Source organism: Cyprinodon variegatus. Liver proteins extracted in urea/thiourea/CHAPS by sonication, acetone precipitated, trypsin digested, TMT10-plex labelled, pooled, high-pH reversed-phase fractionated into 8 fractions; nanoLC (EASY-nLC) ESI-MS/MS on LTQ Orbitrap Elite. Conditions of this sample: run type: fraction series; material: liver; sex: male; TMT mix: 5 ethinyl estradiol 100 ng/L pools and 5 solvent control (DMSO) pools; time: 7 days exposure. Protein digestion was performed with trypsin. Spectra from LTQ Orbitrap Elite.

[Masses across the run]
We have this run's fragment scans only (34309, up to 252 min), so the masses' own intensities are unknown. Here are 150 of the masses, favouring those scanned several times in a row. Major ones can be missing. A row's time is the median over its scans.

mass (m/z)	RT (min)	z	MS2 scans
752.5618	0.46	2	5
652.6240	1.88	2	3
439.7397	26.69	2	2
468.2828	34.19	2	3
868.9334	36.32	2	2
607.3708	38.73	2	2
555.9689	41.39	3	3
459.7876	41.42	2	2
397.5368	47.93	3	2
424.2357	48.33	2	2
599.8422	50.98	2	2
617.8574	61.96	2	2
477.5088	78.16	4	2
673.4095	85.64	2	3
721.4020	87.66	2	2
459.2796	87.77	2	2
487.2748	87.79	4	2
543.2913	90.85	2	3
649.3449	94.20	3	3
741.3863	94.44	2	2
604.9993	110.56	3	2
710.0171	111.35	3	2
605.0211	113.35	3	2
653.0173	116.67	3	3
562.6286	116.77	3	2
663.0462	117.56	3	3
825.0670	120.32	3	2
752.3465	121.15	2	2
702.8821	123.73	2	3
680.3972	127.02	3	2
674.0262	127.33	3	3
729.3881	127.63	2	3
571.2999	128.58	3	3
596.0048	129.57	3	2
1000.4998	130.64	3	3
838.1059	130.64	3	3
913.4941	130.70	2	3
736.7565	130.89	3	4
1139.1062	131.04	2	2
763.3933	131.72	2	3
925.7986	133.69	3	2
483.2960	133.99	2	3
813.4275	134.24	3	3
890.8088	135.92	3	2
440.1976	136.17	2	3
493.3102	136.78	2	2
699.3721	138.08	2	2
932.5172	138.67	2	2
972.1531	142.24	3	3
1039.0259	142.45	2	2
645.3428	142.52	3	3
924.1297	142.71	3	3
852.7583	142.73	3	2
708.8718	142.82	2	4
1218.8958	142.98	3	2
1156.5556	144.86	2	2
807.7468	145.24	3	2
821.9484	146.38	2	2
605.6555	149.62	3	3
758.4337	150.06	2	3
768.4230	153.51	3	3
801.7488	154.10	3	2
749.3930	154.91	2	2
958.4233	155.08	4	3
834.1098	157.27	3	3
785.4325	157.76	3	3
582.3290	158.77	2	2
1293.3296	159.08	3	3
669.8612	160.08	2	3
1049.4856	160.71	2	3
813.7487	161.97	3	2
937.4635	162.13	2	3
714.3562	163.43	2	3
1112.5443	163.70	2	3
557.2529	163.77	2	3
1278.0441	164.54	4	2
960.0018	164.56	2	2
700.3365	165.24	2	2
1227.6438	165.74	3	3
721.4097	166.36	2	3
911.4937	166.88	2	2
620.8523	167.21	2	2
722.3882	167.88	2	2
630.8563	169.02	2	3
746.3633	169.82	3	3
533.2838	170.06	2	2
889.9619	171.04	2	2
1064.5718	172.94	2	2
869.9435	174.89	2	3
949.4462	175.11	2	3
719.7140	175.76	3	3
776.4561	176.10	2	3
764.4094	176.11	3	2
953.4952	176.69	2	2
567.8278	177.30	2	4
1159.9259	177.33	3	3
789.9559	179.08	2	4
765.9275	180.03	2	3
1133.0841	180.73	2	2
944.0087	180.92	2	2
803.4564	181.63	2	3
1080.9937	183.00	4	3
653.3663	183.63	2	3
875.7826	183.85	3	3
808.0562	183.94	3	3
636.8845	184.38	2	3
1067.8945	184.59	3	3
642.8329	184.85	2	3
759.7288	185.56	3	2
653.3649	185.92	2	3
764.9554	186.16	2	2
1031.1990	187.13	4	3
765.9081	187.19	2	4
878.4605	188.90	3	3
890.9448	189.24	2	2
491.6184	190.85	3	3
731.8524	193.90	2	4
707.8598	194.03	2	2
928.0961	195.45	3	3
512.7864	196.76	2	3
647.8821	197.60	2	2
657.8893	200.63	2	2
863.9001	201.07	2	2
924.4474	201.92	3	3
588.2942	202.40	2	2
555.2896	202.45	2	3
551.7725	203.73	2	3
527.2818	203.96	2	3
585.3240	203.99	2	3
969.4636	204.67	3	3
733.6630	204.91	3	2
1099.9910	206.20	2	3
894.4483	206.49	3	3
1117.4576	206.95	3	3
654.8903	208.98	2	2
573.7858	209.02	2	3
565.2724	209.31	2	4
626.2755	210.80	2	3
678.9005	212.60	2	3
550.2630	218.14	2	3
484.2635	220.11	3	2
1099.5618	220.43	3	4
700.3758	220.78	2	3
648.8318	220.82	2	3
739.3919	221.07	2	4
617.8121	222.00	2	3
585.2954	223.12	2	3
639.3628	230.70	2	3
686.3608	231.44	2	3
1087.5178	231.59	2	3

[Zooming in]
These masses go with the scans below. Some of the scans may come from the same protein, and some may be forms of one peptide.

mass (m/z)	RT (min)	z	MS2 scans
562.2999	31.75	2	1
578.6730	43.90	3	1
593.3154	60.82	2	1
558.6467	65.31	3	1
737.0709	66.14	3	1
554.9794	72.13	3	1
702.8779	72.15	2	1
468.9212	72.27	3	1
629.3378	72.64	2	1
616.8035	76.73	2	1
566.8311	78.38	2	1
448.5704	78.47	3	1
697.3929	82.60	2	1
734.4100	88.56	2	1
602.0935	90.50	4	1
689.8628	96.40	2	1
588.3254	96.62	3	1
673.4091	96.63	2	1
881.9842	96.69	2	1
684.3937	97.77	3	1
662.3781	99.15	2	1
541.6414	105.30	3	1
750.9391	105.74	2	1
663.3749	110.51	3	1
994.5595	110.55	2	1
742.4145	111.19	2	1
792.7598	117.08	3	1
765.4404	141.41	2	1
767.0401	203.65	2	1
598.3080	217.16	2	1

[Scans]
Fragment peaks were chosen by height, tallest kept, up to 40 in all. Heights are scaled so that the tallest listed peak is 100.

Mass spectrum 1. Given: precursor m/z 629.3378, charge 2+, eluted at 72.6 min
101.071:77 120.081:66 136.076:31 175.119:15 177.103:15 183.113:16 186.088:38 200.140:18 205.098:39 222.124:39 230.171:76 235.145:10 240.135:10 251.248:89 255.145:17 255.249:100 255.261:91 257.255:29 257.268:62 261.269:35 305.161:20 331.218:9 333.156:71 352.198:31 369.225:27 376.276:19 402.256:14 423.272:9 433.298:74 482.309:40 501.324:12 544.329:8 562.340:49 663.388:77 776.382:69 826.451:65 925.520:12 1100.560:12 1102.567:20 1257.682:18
Candidate peptides:
1) FGQVYTEGK(tmt) (confident)
Protein: Dolichyl-diphosphooligosaccharide--protein glycosyltransferase subunit STT3A (A0A3Q2CYJ2)
Ion assignments: 376.276 -> y1, 433.298 -> y2, 562.340 -> y3, 663.388 -> y4, 826.451 -> y5, 925.520 -> y6, 205.098 -> b2, 333.156 -> b3, 544.329 -> y3-18, 177.103 -> a2, 305.161 -> a3, 101.071 -> imm. Q, 120.081 -> imm. F, 136.076 -> imm. Y, 230.171 -> cleaved tag

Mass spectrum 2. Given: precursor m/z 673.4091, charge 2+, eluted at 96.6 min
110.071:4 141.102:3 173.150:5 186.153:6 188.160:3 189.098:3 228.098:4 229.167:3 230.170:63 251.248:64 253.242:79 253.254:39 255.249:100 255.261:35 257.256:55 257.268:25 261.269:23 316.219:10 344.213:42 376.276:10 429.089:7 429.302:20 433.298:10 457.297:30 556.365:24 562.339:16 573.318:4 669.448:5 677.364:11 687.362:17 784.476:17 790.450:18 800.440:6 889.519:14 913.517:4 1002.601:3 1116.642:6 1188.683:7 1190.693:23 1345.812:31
Candidate peptides:
1) (tmt)-NIVLDEGK(tmt) (confident)
Protein: Cofilin 1 (A0A3Q2ED30)
Ion assignments: 376.276 -> y1, 433.298 -> y2, 562.339 -> y3, 677.364 -> y4, 790.450 -> y5, 889.519 -> y6, 1002.601 -> y7, 344.213 -> b1, 457.297 -> b2, 556.365 -> b3, 669.448 -> b4, 784.476 -> b5, 913.517 -> b6, 316.219 -> a1, 429.302 -> a2, 1345.812 -> prec, 230.170 -> cleaved tag

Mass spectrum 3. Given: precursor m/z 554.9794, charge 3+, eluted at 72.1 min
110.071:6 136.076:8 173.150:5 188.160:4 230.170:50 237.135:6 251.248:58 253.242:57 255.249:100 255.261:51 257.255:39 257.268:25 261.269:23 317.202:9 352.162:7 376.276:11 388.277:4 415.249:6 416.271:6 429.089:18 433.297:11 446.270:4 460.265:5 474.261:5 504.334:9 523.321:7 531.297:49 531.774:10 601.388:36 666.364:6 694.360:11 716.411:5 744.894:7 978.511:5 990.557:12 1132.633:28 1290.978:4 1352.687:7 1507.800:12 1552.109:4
Candidate peptides:
1) (tmt)-SVDYPRDPAGK(tmt) (confident)
Protein: N-acyl-aromatic-L-amino acid amidohydrolase (A0A3Q2DPA8)
Ion assignments: 376.276 -> y1, 433.297 -> y2, 504.334 -> y3, 601.388 -> y4, 716.411 -> y5, 1132.633 -> y8, 317.202 -> b1, 416.271 -> b2, 531.297 -> b3, 694.360 -> b4, 474.261 -> b6^2, 531.774 -> b7^2, 388.277 -> a2, 666.364 -> a4, 136.076 -> imm. Y, 230.170 -> cleaved tag

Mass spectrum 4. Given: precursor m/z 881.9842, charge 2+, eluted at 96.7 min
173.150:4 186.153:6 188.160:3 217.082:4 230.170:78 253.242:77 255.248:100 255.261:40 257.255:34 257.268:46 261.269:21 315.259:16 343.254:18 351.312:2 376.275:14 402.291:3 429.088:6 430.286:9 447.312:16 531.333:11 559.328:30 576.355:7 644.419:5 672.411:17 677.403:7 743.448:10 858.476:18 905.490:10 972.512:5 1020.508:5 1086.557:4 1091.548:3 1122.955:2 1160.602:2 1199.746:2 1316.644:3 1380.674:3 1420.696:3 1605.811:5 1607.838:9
Candidate peptides:
1) (tmt)-LSELADNNTEAK(tmt) (confident)
Protein: Cholesterol 24-hydroxylase (A0A3Q2E3A8)
Ion assignments: 376.275 -> y1, 447.312 -> y2, 576.355 -> y3, 677.403 -> y4, 905.490 -> y6, 1020.508 -> y7, 1091.548 -> y8, 1420.696 -> y11, 343.254 -> b1, 430.286 -> b2, 559.328 -> b3, 672.411 -> b4, 743.448 -> b5, 858.476 -> b6, 972.512 -> b7, 1086.557 -> b8, 1316.644 -> b10, 315.259 -> a1, 402.291 -> a2, 531.333 -> a3, 644.419 -> a4, 230.170 -> cleaved tag

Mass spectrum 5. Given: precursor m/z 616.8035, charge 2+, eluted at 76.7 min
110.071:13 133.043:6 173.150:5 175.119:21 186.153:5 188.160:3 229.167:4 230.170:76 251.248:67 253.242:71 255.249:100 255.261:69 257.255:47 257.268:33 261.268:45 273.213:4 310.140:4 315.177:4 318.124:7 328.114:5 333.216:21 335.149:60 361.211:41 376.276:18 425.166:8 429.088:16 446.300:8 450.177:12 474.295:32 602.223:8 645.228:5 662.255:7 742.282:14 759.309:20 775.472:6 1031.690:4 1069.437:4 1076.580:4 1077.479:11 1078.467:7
Candidate peptides:
1) (tmt)-MLPPDDC(cam)R (confident)
Protein: Cofilin 1 (A0A3Q2ED30)
Ion assignments: 175.119 -> y1, 335.149 -> y2, 450.177 -> y3, 662.255 -> y5, 759.309 -> y6, 361.211 -> b1, 474.295 -> b2, 318.124 -> y2-17, 645.228 -> y5-17, 742.282 -> y6-17, 333.216 -> a1, 446.300 -> a2, 310.140 -> internal-PPD, 328.114 -> internal-PDD, 425.166 -> internal-PPDD, 133.043 -> imm. C(cam), 230.170 -> cleaved tag

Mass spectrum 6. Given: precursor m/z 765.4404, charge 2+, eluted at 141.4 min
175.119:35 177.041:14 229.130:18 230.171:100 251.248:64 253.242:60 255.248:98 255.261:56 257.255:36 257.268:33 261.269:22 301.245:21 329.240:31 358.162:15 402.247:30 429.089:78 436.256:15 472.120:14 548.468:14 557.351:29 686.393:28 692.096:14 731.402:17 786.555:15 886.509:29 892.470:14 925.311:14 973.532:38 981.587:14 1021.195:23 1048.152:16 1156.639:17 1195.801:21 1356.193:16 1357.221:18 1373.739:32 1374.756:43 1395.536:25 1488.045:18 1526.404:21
Candidate peptides:
1) (tmt)-VLDELSLEGVAR (confident)
Protein: NAD-dependent protein deacetylase (A0A3Q2CTF2)
Ion assignments: 175.119 -> y1, 402.247 -> y4, 731.402 -> y7, 973.532 -> y9, 329.240 -> b1, 557.351 -> b3, 686.393 -> b4, 886.509 -> b6, 229.130 -> y2-17, 981.587 -> b7-18, 301.245 -> a1, 358.162 -> internal-LDE, 230.171 -> cleaved tag

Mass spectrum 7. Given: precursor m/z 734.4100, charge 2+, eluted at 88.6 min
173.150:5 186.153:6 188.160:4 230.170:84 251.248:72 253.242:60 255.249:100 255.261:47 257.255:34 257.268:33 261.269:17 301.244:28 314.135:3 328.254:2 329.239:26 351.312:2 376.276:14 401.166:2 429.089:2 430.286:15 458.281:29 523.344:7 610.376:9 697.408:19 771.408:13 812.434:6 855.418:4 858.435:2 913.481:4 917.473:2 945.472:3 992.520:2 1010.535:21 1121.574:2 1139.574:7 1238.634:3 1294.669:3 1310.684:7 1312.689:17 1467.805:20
Candidate peptides:
1) (tmt)-VEPTDSSFK(tmt) (confident)
Protein: Hydroxyacid-oxoacid transhydrogenase, mitochondrial (A0A3Q2EES6)
Ion assignments: 376.276 -> y1, 523.344 -> y2, 610.376 -> y3, 697.408 -> y4, 812.434 -> y5, 913.481 -> y6, 1010.535 -> y7, 1139.574 -> y8, 329.239 -> b1, 458.281 -> b2, 771.408 -> b5, 858.435 -> b6, 945.472 -> b7, 992.520 -> y7-18, 1121.574 -> y8-18, 301.244 -> a1, 430.286 -> a2, 917.473 -> a7, 1467.805 -> prec, 314.135 -> internal-PTD, 401.166 -> internal-PTDS, 230.170 -> cleaved tag

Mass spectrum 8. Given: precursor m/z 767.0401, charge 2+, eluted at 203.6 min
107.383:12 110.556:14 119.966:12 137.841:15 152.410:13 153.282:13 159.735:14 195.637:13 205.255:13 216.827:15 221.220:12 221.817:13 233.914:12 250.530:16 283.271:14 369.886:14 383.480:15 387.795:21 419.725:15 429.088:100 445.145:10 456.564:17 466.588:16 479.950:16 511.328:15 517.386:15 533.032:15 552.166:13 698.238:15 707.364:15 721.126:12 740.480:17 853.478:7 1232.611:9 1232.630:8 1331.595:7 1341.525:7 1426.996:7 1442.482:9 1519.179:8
Candidate peptides: unassigned

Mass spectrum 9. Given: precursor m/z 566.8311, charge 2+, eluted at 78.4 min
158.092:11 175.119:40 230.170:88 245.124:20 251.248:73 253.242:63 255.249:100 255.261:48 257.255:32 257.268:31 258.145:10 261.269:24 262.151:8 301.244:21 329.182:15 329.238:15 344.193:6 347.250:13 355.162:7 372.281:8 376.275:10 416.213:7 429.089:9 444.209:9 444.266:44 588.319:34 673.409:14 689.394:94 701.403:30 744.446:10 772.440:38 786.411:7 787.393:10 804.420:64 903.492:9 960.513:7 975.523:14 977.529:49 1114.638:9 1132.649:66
Candidate peptides:
1) (tmt)-SPSISAVSR (likely)
Protein: Nuclear factor, interleukin 3 regulated, member 6 (A0A3Q2CRP3), if the peptide is right
Ion assignments: 175.119 -> y1, 262.151 -> y2, 701.403 -> b5, 772.440 -> b6, 158.092 -> y1-17, 245.124 -> y2-17, 344.193 -> y3-17, 673.409 -> a5, 744.446 -> a6, 1132.649 -> prec, 230.170 -> cleaved tag

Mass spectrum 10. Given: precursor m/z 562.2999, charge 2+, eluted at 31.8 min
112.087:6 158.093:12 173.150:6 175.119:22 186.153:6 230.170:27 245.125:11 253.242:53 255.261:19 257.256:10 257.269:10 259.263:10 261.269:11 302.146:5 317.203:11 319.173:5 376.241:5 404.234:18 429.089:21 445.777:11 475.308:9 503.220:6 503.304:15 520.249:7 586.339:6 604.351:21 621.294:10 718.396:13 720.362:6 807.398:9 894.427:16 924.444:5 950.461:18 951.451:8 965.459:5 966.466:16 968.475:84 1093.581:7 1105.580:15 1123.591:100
Candidate peptides:
1) (tmt)-SSVTNSGSR (confident)
Protein: VIT domain-containing protein (A0A3Q2DEC4)
Ion assignments: 175.119 -> y1, 319.173 -> y3, 520.249 -> y5, 621.294 -> y6, 720.362 -> y7, 807.398 -> y8, 317.203 -> b1, 404.234 -> b2, 503.304 -> b3, 604.351 -> b4, 718.396 -> b5, 158.093 -> y1-17, 245.125 -> y2-17, 302.146 -> y3-17, 503.220 -> y5-17, 586.339 -> b4-18, 376.241 -> a2, 475.308 -> a3, 1123.591 -> prec, 112.087 -> imm. R-17, 230.170 -> cleaved tag

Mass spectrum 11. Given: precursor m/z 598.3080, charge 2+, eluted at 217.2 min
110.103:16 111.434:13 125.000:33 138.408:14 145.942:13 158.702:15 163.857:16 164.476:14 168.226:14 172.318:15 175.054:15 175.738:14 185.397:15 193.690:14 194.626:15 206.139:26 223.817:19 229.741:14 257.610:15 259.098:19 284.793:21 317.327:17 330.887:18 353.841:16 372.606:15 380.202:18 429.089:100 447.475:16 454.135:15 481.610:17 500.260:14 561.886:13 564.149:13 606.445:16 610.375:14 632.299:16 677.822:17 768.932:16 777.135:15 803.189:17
Candidate peptides: no peptide assigned

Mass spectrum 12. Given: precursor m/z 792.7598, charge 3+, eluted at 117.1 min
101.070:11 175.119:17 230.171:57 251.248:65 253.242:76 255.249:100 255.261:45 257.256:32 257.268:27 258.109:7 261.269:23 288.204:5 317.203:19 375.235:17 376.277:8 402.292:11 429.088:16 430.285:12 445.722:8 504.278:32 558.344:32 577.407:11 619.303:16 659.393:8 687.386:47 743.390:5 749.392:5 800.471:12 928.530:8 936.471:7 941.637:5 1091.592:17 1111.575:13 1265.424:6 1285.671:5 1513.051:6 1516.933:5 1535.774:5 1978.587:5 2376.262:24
Candidate peptides:
1) (tmt)-SLQEIQELDK(tmt)DDESLR (confident)
Protein: Rho GDP-dissociation inhibitor 1 (ARHGDIA, A0A3Q2D1W6)
Ion assignments: 175.119 -> y1, 288.204 -> y2, 375.235 -> y3, 504.278 -> y4, 619.303 -> y5, 1091.592 -> y7, 317.203 -> b1, 430.285 -> b2, 558.344 -> b3, 687.386 -> b4, 800.471 -> b5, 928.530 -> b6, 402.292 -> a2, 659.393 -> a4, 2376.262 -> prec, 101.070 -> imm. Q, 230.171 -> cleaved tag

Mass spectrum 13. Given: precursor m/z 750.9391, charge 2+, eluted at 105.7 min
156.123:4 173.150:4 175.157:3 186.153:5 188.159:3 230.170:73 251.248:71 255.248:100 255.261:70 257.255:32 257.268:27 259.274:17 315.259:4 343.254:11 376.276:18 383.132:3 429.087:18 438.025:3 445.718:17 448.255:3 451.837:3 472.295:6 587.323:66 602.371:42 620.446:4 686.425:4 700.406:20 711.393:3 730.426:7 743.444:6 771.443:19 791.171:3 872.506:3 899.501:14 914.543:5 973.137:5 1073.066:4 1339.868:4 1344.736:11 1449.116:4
Candidate peptides:
1) (tmt)-LEDLAQPEK(tmt) (confident)
Protein: Squalene synthase (A0A3Q2DIK4)
Ion assignments: 376.276 -> y1, 602.371 -> y3, 730.426 -> y4, 914.543 -> y6, 343.254 -> b1, 472.295 -> b2, 587.323 -> b3, 700.406 -> b4, 771.443 -> b5, 899.501 -> b6, 315.259 -> a1, 743.444 -> a5, 230.170 -> cleaved tag

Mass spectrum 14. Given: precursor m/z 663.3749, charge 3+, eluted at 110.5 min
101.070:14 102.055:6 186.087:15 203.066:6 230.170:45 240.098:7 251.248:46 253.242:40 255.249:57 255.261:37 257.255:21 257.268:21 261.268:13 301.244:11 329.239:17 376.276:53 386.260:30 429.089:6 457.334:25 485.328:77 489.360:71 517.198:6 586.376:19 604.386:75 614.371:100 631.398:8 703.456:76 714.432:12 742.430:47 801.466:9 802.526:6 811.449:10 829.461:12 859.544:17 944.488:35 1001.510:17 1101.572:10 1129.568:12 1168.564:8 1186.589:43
Candidate peptides:
1) (tmt)-VGVEQSDGQGVVDLK(tmt) (confident)
Protein: Fumarylacetoacetate hydrolase domain containing 2A (A0A3Q2FGK7)
Ion assignments: 376.276 -> y1, 489.360 -> y2, 604.386 -> y3, 703.456 -> y4, 802.526 -> y5, 859.544 -> y6, 329.239 -> b1, 386.260 -> b2, 485.328 -> b3, 614.371 -> b4, 742.430 -> b5, 829.461 -> b6, 944.488 -> b7, 1001.510 -> b8, 1129.568 -> b9, 1186.589 -> b10, 586.376 -> y3-18, 811.449 -> b6-18, 301.244 -> a1, 457.334 -> a3, 714.432 -> a5, 801.466 -> a6, 1101.572 -> a9, 186.087 -> internal-GQ, 203.066 -> internal-SD, 101.070 -> imm. Q, 102.055 -> imm. E, 230.170 -> cleaved tag

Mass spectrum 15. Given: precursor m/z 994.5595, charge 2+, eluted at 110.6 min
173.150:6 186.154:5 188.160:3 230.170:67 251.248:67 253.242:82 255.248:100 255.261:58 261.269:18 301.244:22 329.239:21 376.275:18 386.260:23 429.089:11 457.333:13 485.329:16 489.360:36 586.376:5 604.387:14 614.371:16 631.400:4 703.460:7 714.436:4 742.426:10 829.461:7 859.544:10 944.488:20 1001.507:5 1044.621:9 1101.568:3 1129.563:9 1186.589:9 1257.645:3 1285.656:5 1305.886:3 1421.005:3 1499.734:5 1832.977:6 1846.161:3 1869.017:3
Same neutral mass as scan 14, in a different charge state and at about the same time. Shared peaks include scan 14's b8, b9, b10, y1, y2, y3, y4 and y6.
Candidate peptides:
1) (tmt)-VGVEQSDGQGVVDLK(tmt) (confident)
Protein: Fumarylacetoacetate hydrolase domain containing 2A (A0A3Q2FGK7)
Ion assignments: 376.275 -> y1, 489.360 -> y2, 604.387 -> y3, 703.460 -> y4, 859.544 -> y6, 1044.621 -> y8, 329.239 -> b1, 386.260 -> b2, 485.329 -> b3, 614.371 -> b4, 742.426 -> b5, 829.461 -> b6, 944.488 -> b7, 1001.507 -> b8, 1129.563 -> b9, 1186.589 -> b10, 1285.656 -> b11, 586.376 -> y3-18, 301.244 -> a1, 457.333 -> a3, 714.436 -> a5, 1101.568 -> a9, 230.170 -> cleaved tag

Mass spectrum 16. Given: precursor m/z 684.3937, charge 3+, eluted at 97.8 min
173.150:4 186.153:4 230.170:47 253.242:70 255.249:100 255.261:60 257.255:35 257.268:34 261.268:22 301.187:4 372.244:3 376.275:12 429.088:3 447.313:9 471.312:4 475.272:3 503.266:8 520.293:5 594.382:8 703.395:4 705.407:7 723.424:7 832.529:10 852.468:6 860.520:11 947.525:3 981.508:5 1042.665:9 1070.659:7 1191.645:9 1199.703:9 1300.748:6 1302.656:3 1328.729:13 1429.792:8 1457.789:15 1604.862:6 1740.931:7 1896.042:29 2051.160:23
Candidate peptides:
1) (tmt)-GSEK(tmt)PLEEEFAK(tmt) (confident)
Protein: SAC1 like phosphatidylinositide phosphatase a (A0A3Q2D9R6)
Ion assignments: 376.275 -> y1, 447.313 -> y2, 594.382 -> y3, 723.424 -> y4, 852.468 -> y5, 981.508 -> y6, 1191.645 -> y8, 503.266 -> b3, 860.520 -> b4, 1070.659 -> b6, 1199.703 -> b7, 1457.789 -> b9, 1604.862 -> b10, 705.407 -> y4-18, 475.272 -> a3, 832.529 -> a4, 1042.665 -> a6, 1429.792 -> a9, 2051.160 -> prec, 230.170 -> cleaved tag

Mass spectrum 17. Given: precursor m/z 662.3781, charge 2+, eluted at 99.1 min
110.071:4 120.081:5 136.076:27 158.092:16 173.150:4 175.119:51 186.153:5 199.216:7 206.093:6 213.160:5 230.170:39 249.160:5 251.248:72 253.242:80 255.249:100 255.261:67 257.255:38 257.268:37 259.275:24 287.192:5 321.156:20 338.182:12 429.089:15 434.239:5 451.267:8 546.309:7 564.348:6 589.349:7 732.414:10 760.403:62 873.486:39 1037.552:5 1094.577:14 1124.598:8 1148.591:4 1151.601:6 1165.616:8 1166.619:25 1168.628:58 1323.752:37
Candidate peptides:
1) (tmt)-GGTTDVLLYR (confident)
Protein: Cytochrome c oxidase subunit 7A1, mitochondrial (A0A3Q2FM07)
Ion assignments: 175.119 -> y1, 338.182 -> y2, 451.267 -> y3, 564.348 -> y4, 1037.552 -> y9, 287.192 -> b1, 546.309 -> b4, 760.403 -> b6, 873.486 -> b7, 158.092 -> y1-17, 321.156 -> y2-17, 434.239 -> y3-17, 1323.752 -> prec, 136.076 -> imm. Y, 230.170 -> cleaved tag

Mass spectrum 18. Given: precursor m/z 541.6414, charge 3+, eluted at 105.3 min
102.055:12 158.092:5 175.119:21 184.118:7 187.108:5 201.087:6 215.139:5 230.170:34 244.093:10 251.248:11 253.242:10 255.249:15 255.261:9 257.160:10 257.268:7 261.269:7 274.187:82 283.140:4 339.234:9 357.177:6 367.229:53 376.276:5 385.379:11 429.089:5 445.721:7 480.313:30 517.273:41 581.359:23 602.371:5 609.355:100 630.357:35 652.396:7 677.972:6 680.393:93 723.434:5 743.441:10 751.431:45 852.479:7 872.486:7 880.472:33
Candidate peptides:
1) (tmt)-HLEAAEILGADVR (confident)
Protein: Hydroxyacid-oxoacid transhydrogenase, mitochondrial (A0A3Q2EES6)
Ion assignments: 175.119 -> y1, 274.187 -> y2, 517.273 -> y5, 630.357 -> y6, 743.441 -> y7, 872.486 -> y8, 367.229 -> b1, 184.118 -> b1^2, 480.313 -> b2, 609.355 -> b3, 680.393 -> b4, 751.431 -> b5, 880.472 -> b6, 158.092 -> y1-17, 257.160 -> y2-17, 339.234 -> a1, 581.359 -> a3, 652.396 -> a4, 723.434 -> a5, 852.479 -> a6, 201.087 -> internal-EA, 244.093 -> internal-GAD, 357.177 -> internal-LGAD, 102.055 -> imm. E, 230.170 -> cleaved tag

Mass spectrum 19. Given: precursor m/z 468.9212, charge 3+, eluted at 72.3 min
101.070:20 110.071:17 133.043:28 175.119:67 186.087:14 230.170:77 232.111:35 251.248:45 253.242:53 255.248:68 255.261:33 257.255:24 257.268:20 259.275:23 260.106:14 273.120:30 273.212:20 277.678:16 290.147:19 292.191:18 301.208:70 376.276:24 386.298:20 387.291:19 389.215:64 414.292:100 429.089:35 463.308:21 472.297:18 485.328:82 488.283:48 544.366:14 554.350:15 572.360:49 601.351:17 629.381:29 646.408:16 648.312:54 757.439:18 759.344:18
Candidate peptides:
1) (tmt)-ALASGQC(cam)VVDR (confident)
Protein: Fumarylacetoacetate hydrolase domain containing 2A (A0A3Q2FGK7)
Ion assignments: 175.119 -> y1, 290.147 -> y2, 389.215 -> y3, 488.283 -> y4, 648.312 -> y5, 301.208 -> b1, 414.292 -> b2, 485.328 -> b3, 572.360 -> b4, 629.381 -> b5, 757.439 -> b6, 273.120 -> y2-17, 759.344 -> y6-17, 554.350 -> b4-18, 273.212 -> a1, 386.298 -> a2, 544.366 -> a4, 186.087 -> internal-GQ, 232.111 -> internal-C(cam)V-28, 260.106 -> internal-C(cam)V, 101.070 -> imm. Q, 133.043 -> imm. C(cam), 230.170 -> cleaved tag

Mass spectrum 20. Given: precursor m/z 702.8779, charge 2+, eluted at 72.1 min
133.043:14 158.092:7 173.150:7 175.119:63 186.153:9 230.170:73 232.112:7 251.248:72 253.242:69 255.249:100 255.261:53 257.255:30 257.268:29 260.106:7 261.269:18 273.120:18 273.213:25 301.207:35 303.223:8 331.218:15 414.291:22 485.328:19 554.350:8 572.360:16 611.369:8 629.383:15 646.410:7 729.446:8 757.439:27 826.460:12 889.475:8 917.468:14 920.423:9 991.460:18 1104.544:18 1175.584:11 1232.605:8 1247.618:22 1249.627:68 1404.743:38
The same neutral mass as scan 19, at another charge and at about the same time. Recurring here: scan 19's b1, b2, b3, b4, b5, b6 and y1.
Candidate peptides:
1) (tmt)-ALASGQC(cam)VVDR (confident)
Protein: Fumarylacetoacetate hydrolase domain containing 2A (A0A3Q2FGK7)
Ion assignments: 175.119 -> y1, 920.423 -> y8, 991.460 -> y9, 1104.544 -> y10, 301.207 -> b1, 414.291 -> b2, 485.328 -> b3, 572.360 -> b4, 629.383 -> b5, 757.439 -> b6, 917.468 -> b7, 158.092 -> y1-17, 273.120 -> y2-17, 554.350 -> b4-18, 611.369 -> b5-18, 273.213 -> a1, 729.446 -> a6, 889.475 -> a7, 1404.743 -> prec, 133.043 -> imm. C(cam), 230.170 -> cleaved tag

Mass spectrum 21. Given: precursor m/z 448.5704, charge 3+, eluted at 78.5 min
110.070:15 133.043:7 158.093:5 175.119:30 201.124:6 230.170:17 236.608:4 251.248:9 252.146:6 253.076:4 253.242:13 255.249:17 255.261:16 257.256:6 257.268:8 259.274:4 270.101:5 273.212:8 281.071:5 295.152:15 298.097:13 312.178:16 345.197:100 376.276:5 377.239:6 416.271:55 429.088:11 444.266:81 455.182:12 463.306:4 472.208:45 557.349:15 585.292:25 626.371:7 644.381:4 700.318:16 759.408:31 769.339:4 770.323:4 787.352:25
Candidate peptides:
1) (tmt)-DVISDIC(cam)HR (confident)
Protein: Squalene synthase (A0A3Q2DIK4)
Ion assignments: 175.119 -> y1, 312.178 -> y2, 472.208 -> y3, 236.608 -> y3^2, 585.292 -> y4, 700.318 -> y5, 787.352 -> y6, 345.197 -> b1, 444.266 -> b2, 557.349 -> b3, 644.381 -> b4, 759.408 -> b5, 158.093 -> y1-17, 295.152 -> y2-17, 455.182 -> y3-17, 769.339 -> y6-18, 770.323 -> y6-17, 626.371 -> b4-18, 416.271 -> a2, 201.124 -> internal-IS, 270.101 -> internal-C(cam)H-28, 298.097 -> internal-C(cam)H, 110.070 -> imm. H, 133.043 -> imm. C(cam), 230.170 -> cleaved tag

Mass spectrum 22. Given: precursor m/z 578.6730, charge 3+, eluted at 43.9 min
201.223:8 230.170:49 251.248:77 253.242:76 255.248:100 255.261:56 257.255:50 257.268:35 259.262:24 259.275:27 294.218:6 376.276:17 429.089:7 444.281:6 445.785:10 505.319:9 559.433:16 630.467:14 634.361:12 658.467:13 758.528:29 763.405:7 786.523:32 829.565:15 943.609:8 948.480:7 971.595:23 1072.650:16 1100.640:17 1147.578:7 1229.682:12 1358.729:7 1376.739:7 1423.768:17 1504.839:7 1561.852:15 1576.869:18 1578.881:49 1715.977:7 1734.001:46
Candidate peptides:
1) (tmt)-K(tmt)AQANEEEK(tmt) (confident)
Protein: Cofilin 1 (A0A3Q2ED30)
Ion assignments: 376.276 -> y1, 505.319 -> y2, 634.361 -> y3, 763.405 -> y4, 948.480 -> y6, 1147.578 -> y8, 294.218 -> b1^2, 658.467 -> b2, 786.523 -> b3, 971.595 -> b5, 1100.640 -> b6, 1229.682 -> b7, 1358.729 -> b8, 559.433 -> a1, 630.467 -> a2, 758.528 -> a3, 943.609 -> a5, 1072.650 -> a6, 1734.001 -> prec, 230.170 -> cleaved tag

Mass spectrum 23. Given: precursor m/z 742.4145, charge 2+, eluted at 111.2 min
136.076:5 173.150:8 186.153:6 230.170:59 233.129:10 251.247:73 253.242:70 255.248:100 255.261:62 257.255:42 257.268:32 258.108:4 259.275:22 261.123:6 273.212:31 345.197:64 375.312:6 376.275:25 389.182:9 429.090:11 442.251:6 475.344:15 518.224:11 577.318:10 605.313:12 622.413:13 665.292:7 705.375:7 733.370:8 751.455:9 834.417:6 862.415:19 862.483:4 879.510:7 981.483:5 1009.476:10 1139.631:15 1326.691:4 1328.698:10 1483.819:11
Candidate peptides:
1) (tmt)-DPYQEFVK(tmt) (confident)
Protein: Cofilin 1 (A0A3Q2ED30)
Ion assignments: 376.275 -> y1, 475.344 -> y2, 622.413 -> y3, 751.455 -> y4, 879.510 -> y5, 1139.631 -> y7, 345.197 -> b1, 442.251 -> b2, 605.313 -> b3, 733.370 -> b4, 862.415 -> b5, 1009.476 -> b6, 862.483 -> y5-17, 577.318 -> a3, 705.375 -> a4, 834.417 -> a5, 981.483 -> a6, 1483.819 -> prec, 389.182 -> internal-PYQ, 518.224 -> internal-PYQE, 665.292 -> internal-PYQEF, 136.076 -> imm. Y, 230.170 -> cleaved tag

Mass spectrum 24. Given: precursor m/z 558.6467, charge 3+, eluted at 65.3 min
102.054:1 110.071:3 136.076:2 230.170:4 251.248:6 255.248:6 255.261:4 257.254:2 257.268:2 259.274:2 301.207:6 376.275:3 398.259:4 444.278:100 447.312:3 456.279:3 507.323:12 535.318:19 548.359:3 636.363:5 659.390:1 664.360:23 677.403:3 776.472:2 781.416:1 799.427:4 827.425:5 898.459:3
Candidate peptides:
1) (tmt)-APHEYAVETAK(tmt) (confident)
Protein: Acetylserotonin O-methyltransferase-like (A0A3Q2G6K0)
Ion assignments: 376.275 -> y1, 447.312 -> y2, 548.359 -> y3, 677.403 -> y4, 776.472 -> y5, 301.207 -> b1, 398.259 -> b2, 535.318 -> b3, 664.360 -> b4, 827.425 -> b5, 898.459 -> b6, 659.390 -> y4-18, 507.323 -> a3, 636.363 -> a4, 799.427 -> a5, 102.054 -> imm. E, 110.071 -> imm. H, 136.076 -> imm. Y, 230.170 -> cleaved tag

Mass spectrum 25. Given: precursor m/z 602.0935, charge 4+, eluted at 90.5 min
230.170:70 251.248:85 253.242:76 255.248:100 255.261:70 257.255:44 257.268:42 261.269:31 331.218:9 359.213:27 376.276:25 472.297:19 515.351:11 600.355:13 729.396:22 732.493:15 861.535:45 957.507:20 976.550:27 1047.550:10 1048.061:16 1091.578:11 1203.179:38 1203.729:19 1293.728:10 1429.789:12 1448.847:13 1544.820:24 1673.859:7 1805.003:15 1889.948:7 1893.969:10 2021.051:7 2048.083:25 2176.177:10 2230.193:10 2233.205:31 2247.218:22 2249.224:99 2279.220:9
Candidate peptides:
1) (tmt)-EIQELDK(tmt)DDESLRK(tmt) (confident)
Protein: Rho GDP-dissociation inhibitor 1 (ARHGDIA, A0A3Q2D1W6)
Ion assignments: 376.276 -> y1, 732.493 -> y4, 861.535 -> y5, 1448.847 -> y8, 359.213 -> b1, 472.297 -> b2, 600.355 -> b3, 729.396 -> b4, 957.507 -> b6, 1429.789 -> b8, 1544.820 -> b9, 1673.859 -> b10, 515.351 -> y2-17, 331.218 -> a1, 1203.179 -> prec^2, 230.170 -> cleaved tag

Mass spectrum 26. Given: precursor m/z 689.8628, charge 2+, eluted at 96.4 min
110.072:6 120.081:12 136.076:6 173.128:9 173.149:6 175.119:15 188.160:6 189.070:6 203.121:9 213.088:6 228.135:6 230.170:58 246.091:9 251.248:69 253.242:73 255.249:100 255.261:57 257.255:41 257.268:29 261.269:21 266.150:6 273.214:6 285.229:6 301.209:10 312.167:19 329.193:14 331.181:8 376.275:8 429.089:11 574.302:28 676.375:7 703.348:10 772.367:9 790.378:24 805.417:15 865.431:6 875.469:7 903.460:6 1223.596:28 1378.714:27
Candidate peptides:
1) (tmt)-ASADESLFPGR (confident)
Protein: beta-N-acetylhexosaminidase (A0A3Q2FRT4)
Ion assignments: 175.119 -> y1, 329.193 -> y3, 676.375 -> y6, 805.417 -> y7, 301.209 -> b1, 574.302 -> b4, 703.348 -> b5, 790.378 -> b6, 903.460 -> b7, 312.167 -> y3-17, 772.367 -> b6-18, 273.214 -> a1, 875.469 -> a7, 1378.714 -> prec, 120.081 -> imm. F, 230.170 -> cleaved tag

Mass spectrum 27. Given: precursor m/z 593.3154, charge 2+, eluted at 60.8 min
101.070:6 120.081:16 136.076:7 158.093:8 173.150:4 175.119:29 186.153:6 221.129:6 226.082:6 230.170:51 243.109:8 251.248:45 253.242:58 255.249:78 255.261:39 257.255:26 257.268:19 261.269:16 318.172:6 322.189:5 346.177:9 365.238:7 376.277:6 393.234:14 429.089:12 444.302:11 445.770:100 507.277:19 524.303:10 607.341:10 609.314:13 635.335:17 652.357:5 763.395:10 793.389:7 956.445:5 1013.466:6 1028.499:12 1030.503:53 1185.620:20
Candidate peptides:
1) (tmt)-YNQQTFR (confident)
Protein: Rho GDP-dissociation inhibitor 1 (ARHGDIA, A0A3Q2D1W6)
Ion assignments: 175.119 -> y1, 322.189 -> y2, 793.389 -> y6, 393.234 -> b1, 507.277 -> b2, 635.335 -> b3, 763.395 -> b4, 158.093 -> y1-17, 365.238 -> a1, 607.341 -> a3, 1185.620 -> prec, 101.070 -> imm. Q, 120.081 -> imm. F, 136.076 -> imm. Y, 230.170 -> cleaved tag

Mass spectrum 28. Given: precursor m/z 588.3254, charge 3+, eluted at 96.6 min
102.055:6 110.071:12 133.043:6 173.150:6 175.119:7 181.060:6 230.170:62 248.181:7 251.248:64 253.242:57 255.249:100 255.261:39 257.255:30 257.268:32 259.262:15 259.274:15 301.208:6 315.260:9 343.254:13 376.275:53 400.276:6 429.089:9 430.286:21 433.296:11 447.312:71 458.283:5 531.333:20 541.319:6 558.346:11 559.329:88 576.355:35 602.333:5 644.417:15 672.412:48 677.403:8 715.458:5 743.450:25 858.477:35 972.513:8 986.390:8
The same neutral mass as scan 4, in a different charge state and at about the same time. The peaks in common include that scan's b4, b5, b6, b7, y1, y2, y3 and y4.
Candidate peptides:
1) (tmt)-LSELADNNTEAK(tmt) (confident)
Protein: Cholesterol 24-hydroxylase (A0A3Q2E3A8)
Ion assignments: 376.275 -> y1, 447.312 -> y2, 576.355 -> y3, 677.403 -> y4, 343.254 -> b1, 430.286 -> b2, 559.329 -> b3, 672.412 -> b4, 743.450 -> b5, 858.477 -> b6, 972.513 -> b7, 558.346 -> y3-18, 541.319 -> b3-18, 315.260 -> a1, 531.333 -> a3, 644.417 -> a4, 715.458 -> a5, 102.055 -> imm. E, 230.170 -> cleaved tag

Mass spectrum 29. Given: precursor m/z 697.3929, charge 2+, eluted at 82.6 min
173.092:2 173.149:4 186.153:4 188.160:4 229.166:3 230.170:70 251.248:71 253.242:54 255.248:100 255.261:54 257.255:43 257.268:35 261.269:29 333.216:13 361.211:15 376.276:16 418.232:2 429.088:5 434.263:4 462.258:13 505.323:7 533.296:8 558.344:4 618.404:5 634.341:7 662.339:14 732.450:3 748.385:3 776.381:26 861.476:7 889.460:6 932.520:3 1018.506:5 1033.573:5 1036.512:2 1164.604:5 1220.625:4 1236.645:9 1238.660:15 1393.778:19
Candidate peptides:
1) (tmt)-MTAENIEK(tmt) (confident)
Protein: Malignant T-cell-amplified sequence (A0A3Q2CFX9)
Ion assignments: 376.276 -> y1, 505.323 -> y2, 618.404 -> y3, 732.450 -> y4, 932.520 -> y6, 1033.573 -> y7, 361.211 -> b1, 462.258 -> b2, 533.296 -> b3, 662.339 -> b4, 776.381 -> b5, 889.460 -> b6, 1018.506 -> b7, 333.216 -> a1, 434.263 -> a2, 634.341 -> a4, 748.385 -> a5, 861.476 -> a6, 1393.778 -> prec, 230.170 -> cleaved tag

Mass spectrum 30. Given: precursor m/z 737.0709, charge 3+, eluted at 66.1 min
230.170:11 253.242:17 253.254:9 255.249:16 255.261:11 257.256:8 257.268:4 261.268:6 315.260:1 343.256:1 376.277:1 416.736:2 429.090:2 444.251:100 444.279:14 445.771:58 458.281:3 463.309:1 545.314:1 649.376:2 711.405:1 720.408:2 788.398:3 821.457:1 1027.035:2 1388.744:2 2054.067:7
Candidate peptides:
1) (tmt)-IDSQDK(tmt)NETAGESK(tmt) (probable)
Protein: NAD-dependent protein deacetylase (A0A3Q2CTF2)
Ion assignments: 376.277 -> y1, 463.309 -> y2, 649.376 -> y4, 720.408 -> y5, 821.457 -> y6, 711.405 -> y9^2, 343.256 -> b1, 458.281 -> b2, 545.314 -> b3, 788.398 -> b5, 1388.744 -> b8, 315.260 -> a1, 230.170 -> cleaved tag

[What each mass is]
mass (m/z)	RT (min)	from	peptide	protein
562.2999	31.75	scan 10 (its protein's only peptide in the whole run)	(tmt)-SSVTNSGSR	VIT domain-containing protein (A0A3Q2DEC4) (rests on one peptide)
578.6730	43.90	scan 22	(tmt)-K(tmt)AQANEEEK(tmt)	Cofilin 1 (A0A3Q2ED30)
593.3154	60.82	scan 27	(tmt)-YNQQTFR	ARHGDIA
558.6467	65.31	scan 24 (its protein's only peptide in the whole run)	(tmt)-APHEYAVETAK(tmt)	Acetylserotonin O-methyltransferase-like (A0A3Q2G6K0) (rests on one peptide)
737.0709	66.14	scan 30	(tmt)-IDSQDK(tmt)NETAGESK(tmt)	NAD-dependent protein deacetylase (A0A3Q2CTF2)
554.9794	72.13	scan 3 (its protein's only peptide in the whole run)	(tmt)-SVDYPRDPAGK(tmt)	N-acyl-aromatic-L-amino acid amidohydrolase (A0A3Q2DPA8) (rests on one peptide)
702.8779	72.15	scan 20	(tmt)-ALASGQC(cam)VVDR	Fumarylacetoacetate hydrolase domain containing 2A (A0A3Q2FGK7)
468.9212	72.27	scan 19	(tmt)-ALASGQC(cam)VVDR	Fumarylacetoacetate hydrolase domain containing 2A (A0A3Q2FGK7)
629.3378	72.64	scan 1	FGQVYTEGK(tmt)	Dolichyl-diphosphooligosaccharide--protein glycosyltransferase subunit STT3A (A0A3Q2CYJ2)
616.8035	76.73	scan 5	(tmt)-MLPPDDC(cam)R	Cofilin 1 (A0A3Q2ED30)
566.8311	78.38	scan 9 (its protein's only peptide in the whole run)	(tmt)-SPSISAVSR (uncertain)	Nuclear factor, interleukin 3 regulated, member 6 (A0A3Q2CRP3), if the peptide is right (rests on one peptide)
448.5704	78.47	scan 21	(tmt)-DVISDIC(cam)HR	Squalene synthase (A0A3Q2DIK4)
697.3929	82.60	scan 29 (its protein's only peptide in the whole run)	(tmt)-MTAENIEK(tmt)	Malignant T-cell-amplified sequence (A0A3Q2CFX9) (rests on one peptide)
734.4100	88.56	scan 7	(tmt)-VEPTDSSFK(tmt)	Hydroxyacid-oxoacid transhydrogenase, mitochondrial (A0A3Q2EES6)
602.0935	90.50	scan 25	(tmt)-EIQELDK(tmt)DDESLRK(tmt)	ARHGDIA
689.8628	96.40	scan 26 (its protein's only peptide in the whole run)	(tmt)-ASADESLFPGR	beta-N-acetylhexosaminidase (A0A3Q2FRT4) (rests on one peptide)
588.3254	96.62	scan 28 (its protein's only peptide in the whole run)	(tmt)-LSELADNNTEAK(tmt)	Cholesterol 24-hydroxylase (A0A3Q2E3A8) (rests on one peptide)
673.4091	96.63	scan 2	(tmt)-NIVLDEGK(tmt)	Cofilin 1 (A0A3Q2ED30)
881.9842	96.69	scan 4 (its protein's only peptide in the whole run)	(tmt)-LSELADNNTEAK(tmt)	Cholesterol 24-hydroxylase (A0A3Q2E3A8) (rests on one peptide)
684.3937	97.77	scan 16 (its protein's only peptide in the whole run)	(tmt)-GSEK(tmt)PLEEEFAK(tmt)	SAC1 like phosphatidylinositide phosphatase a (A0A3Q2D9R6) (rests on one peptide)
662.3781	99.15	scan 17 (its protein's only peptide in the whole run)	(tmt)-GGTTDVLLYR	Cytochrome c oxidase subunit 7A1, mitochondrial (A0A3Q2FM07) (rests on one peptide)
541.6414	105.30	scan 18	(tmt)-HLEAAEILGADVR	Hydroxyacid-oxoacid transhydrogenase, mitochondrial (A0A3Q2EES6)
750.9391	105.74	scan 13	(tmt)-LEDLAQPEK(tmt)	Squalene synthase (A0A3Q2DIK4)
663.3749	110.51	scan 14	(tmt)-VGVEQSDGQGVVDLK(tmt)	Fumarylacetoacetate hydrolase domain containing 2A (A0A3Q2FGK7)
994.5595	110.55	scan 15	(tmt)-VGVEQSDGQGVVDLK(tmt)	Fumarylacetoacetate hydrolase domain containing 2A (A0A3Q2FGK7)
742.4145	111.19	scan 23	(tmt)-DPYQEFVK(tmt)	Cofilin 1 (A0A3Q2ED30)
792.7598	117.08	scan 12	(tmt)-SLQEIQELDK(tmt)DDESLR	ARHGDIA
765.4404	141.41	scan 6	(tmt)-VLDELSLEGVAR	NAD-dependent protein deacetylase (A0A3Q2CTF2)
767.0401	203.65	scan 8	unknown	-
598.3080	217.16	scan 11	unknown	-

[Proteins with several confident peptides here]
- Scans 2, 5, 22 and 23: 4 peptides of Cofilin 1 (A0A3Q2ED30). These scans cover residues 22-30, 47-54 and 67-82 of its 167 residues.
- Scans 6 and 30: 2 peptides of NAD-dependent protein deacetylase (A0A3Q2CTF2). These scans cover residues 58-69 and 351-364 of its 383 residues.
- Scans 7 and 18: 2 peptides of Hydroxyacid-oxoacid transhydrogenase, mitochondrial (A0A3Q2EES6). These scans cover residues 64-72 and 332-344 of its 419 residues.
- Scans 12, 25 and 27: 3 peptides of Rho GDP-dissociation inhibitor 1 (ARHGDIA, A0A3Q2D1W6). These scans cover residues 34-50 and 128-134 of its 205 residues.
- Scans 13 and 21: 2 peptides of Squalene synthase (A0A3Q2DIK4). These scans cover residues 141-149 and 243-251 of its 417 residues.
- Scans 14, 15, 19 and 20: 2 peptides of Fumarylacetoacetate hydrolase domain containing 2A (A0A3Q2FGK7). These scans cover residues 49-63 and 90-100 of its 321 residues.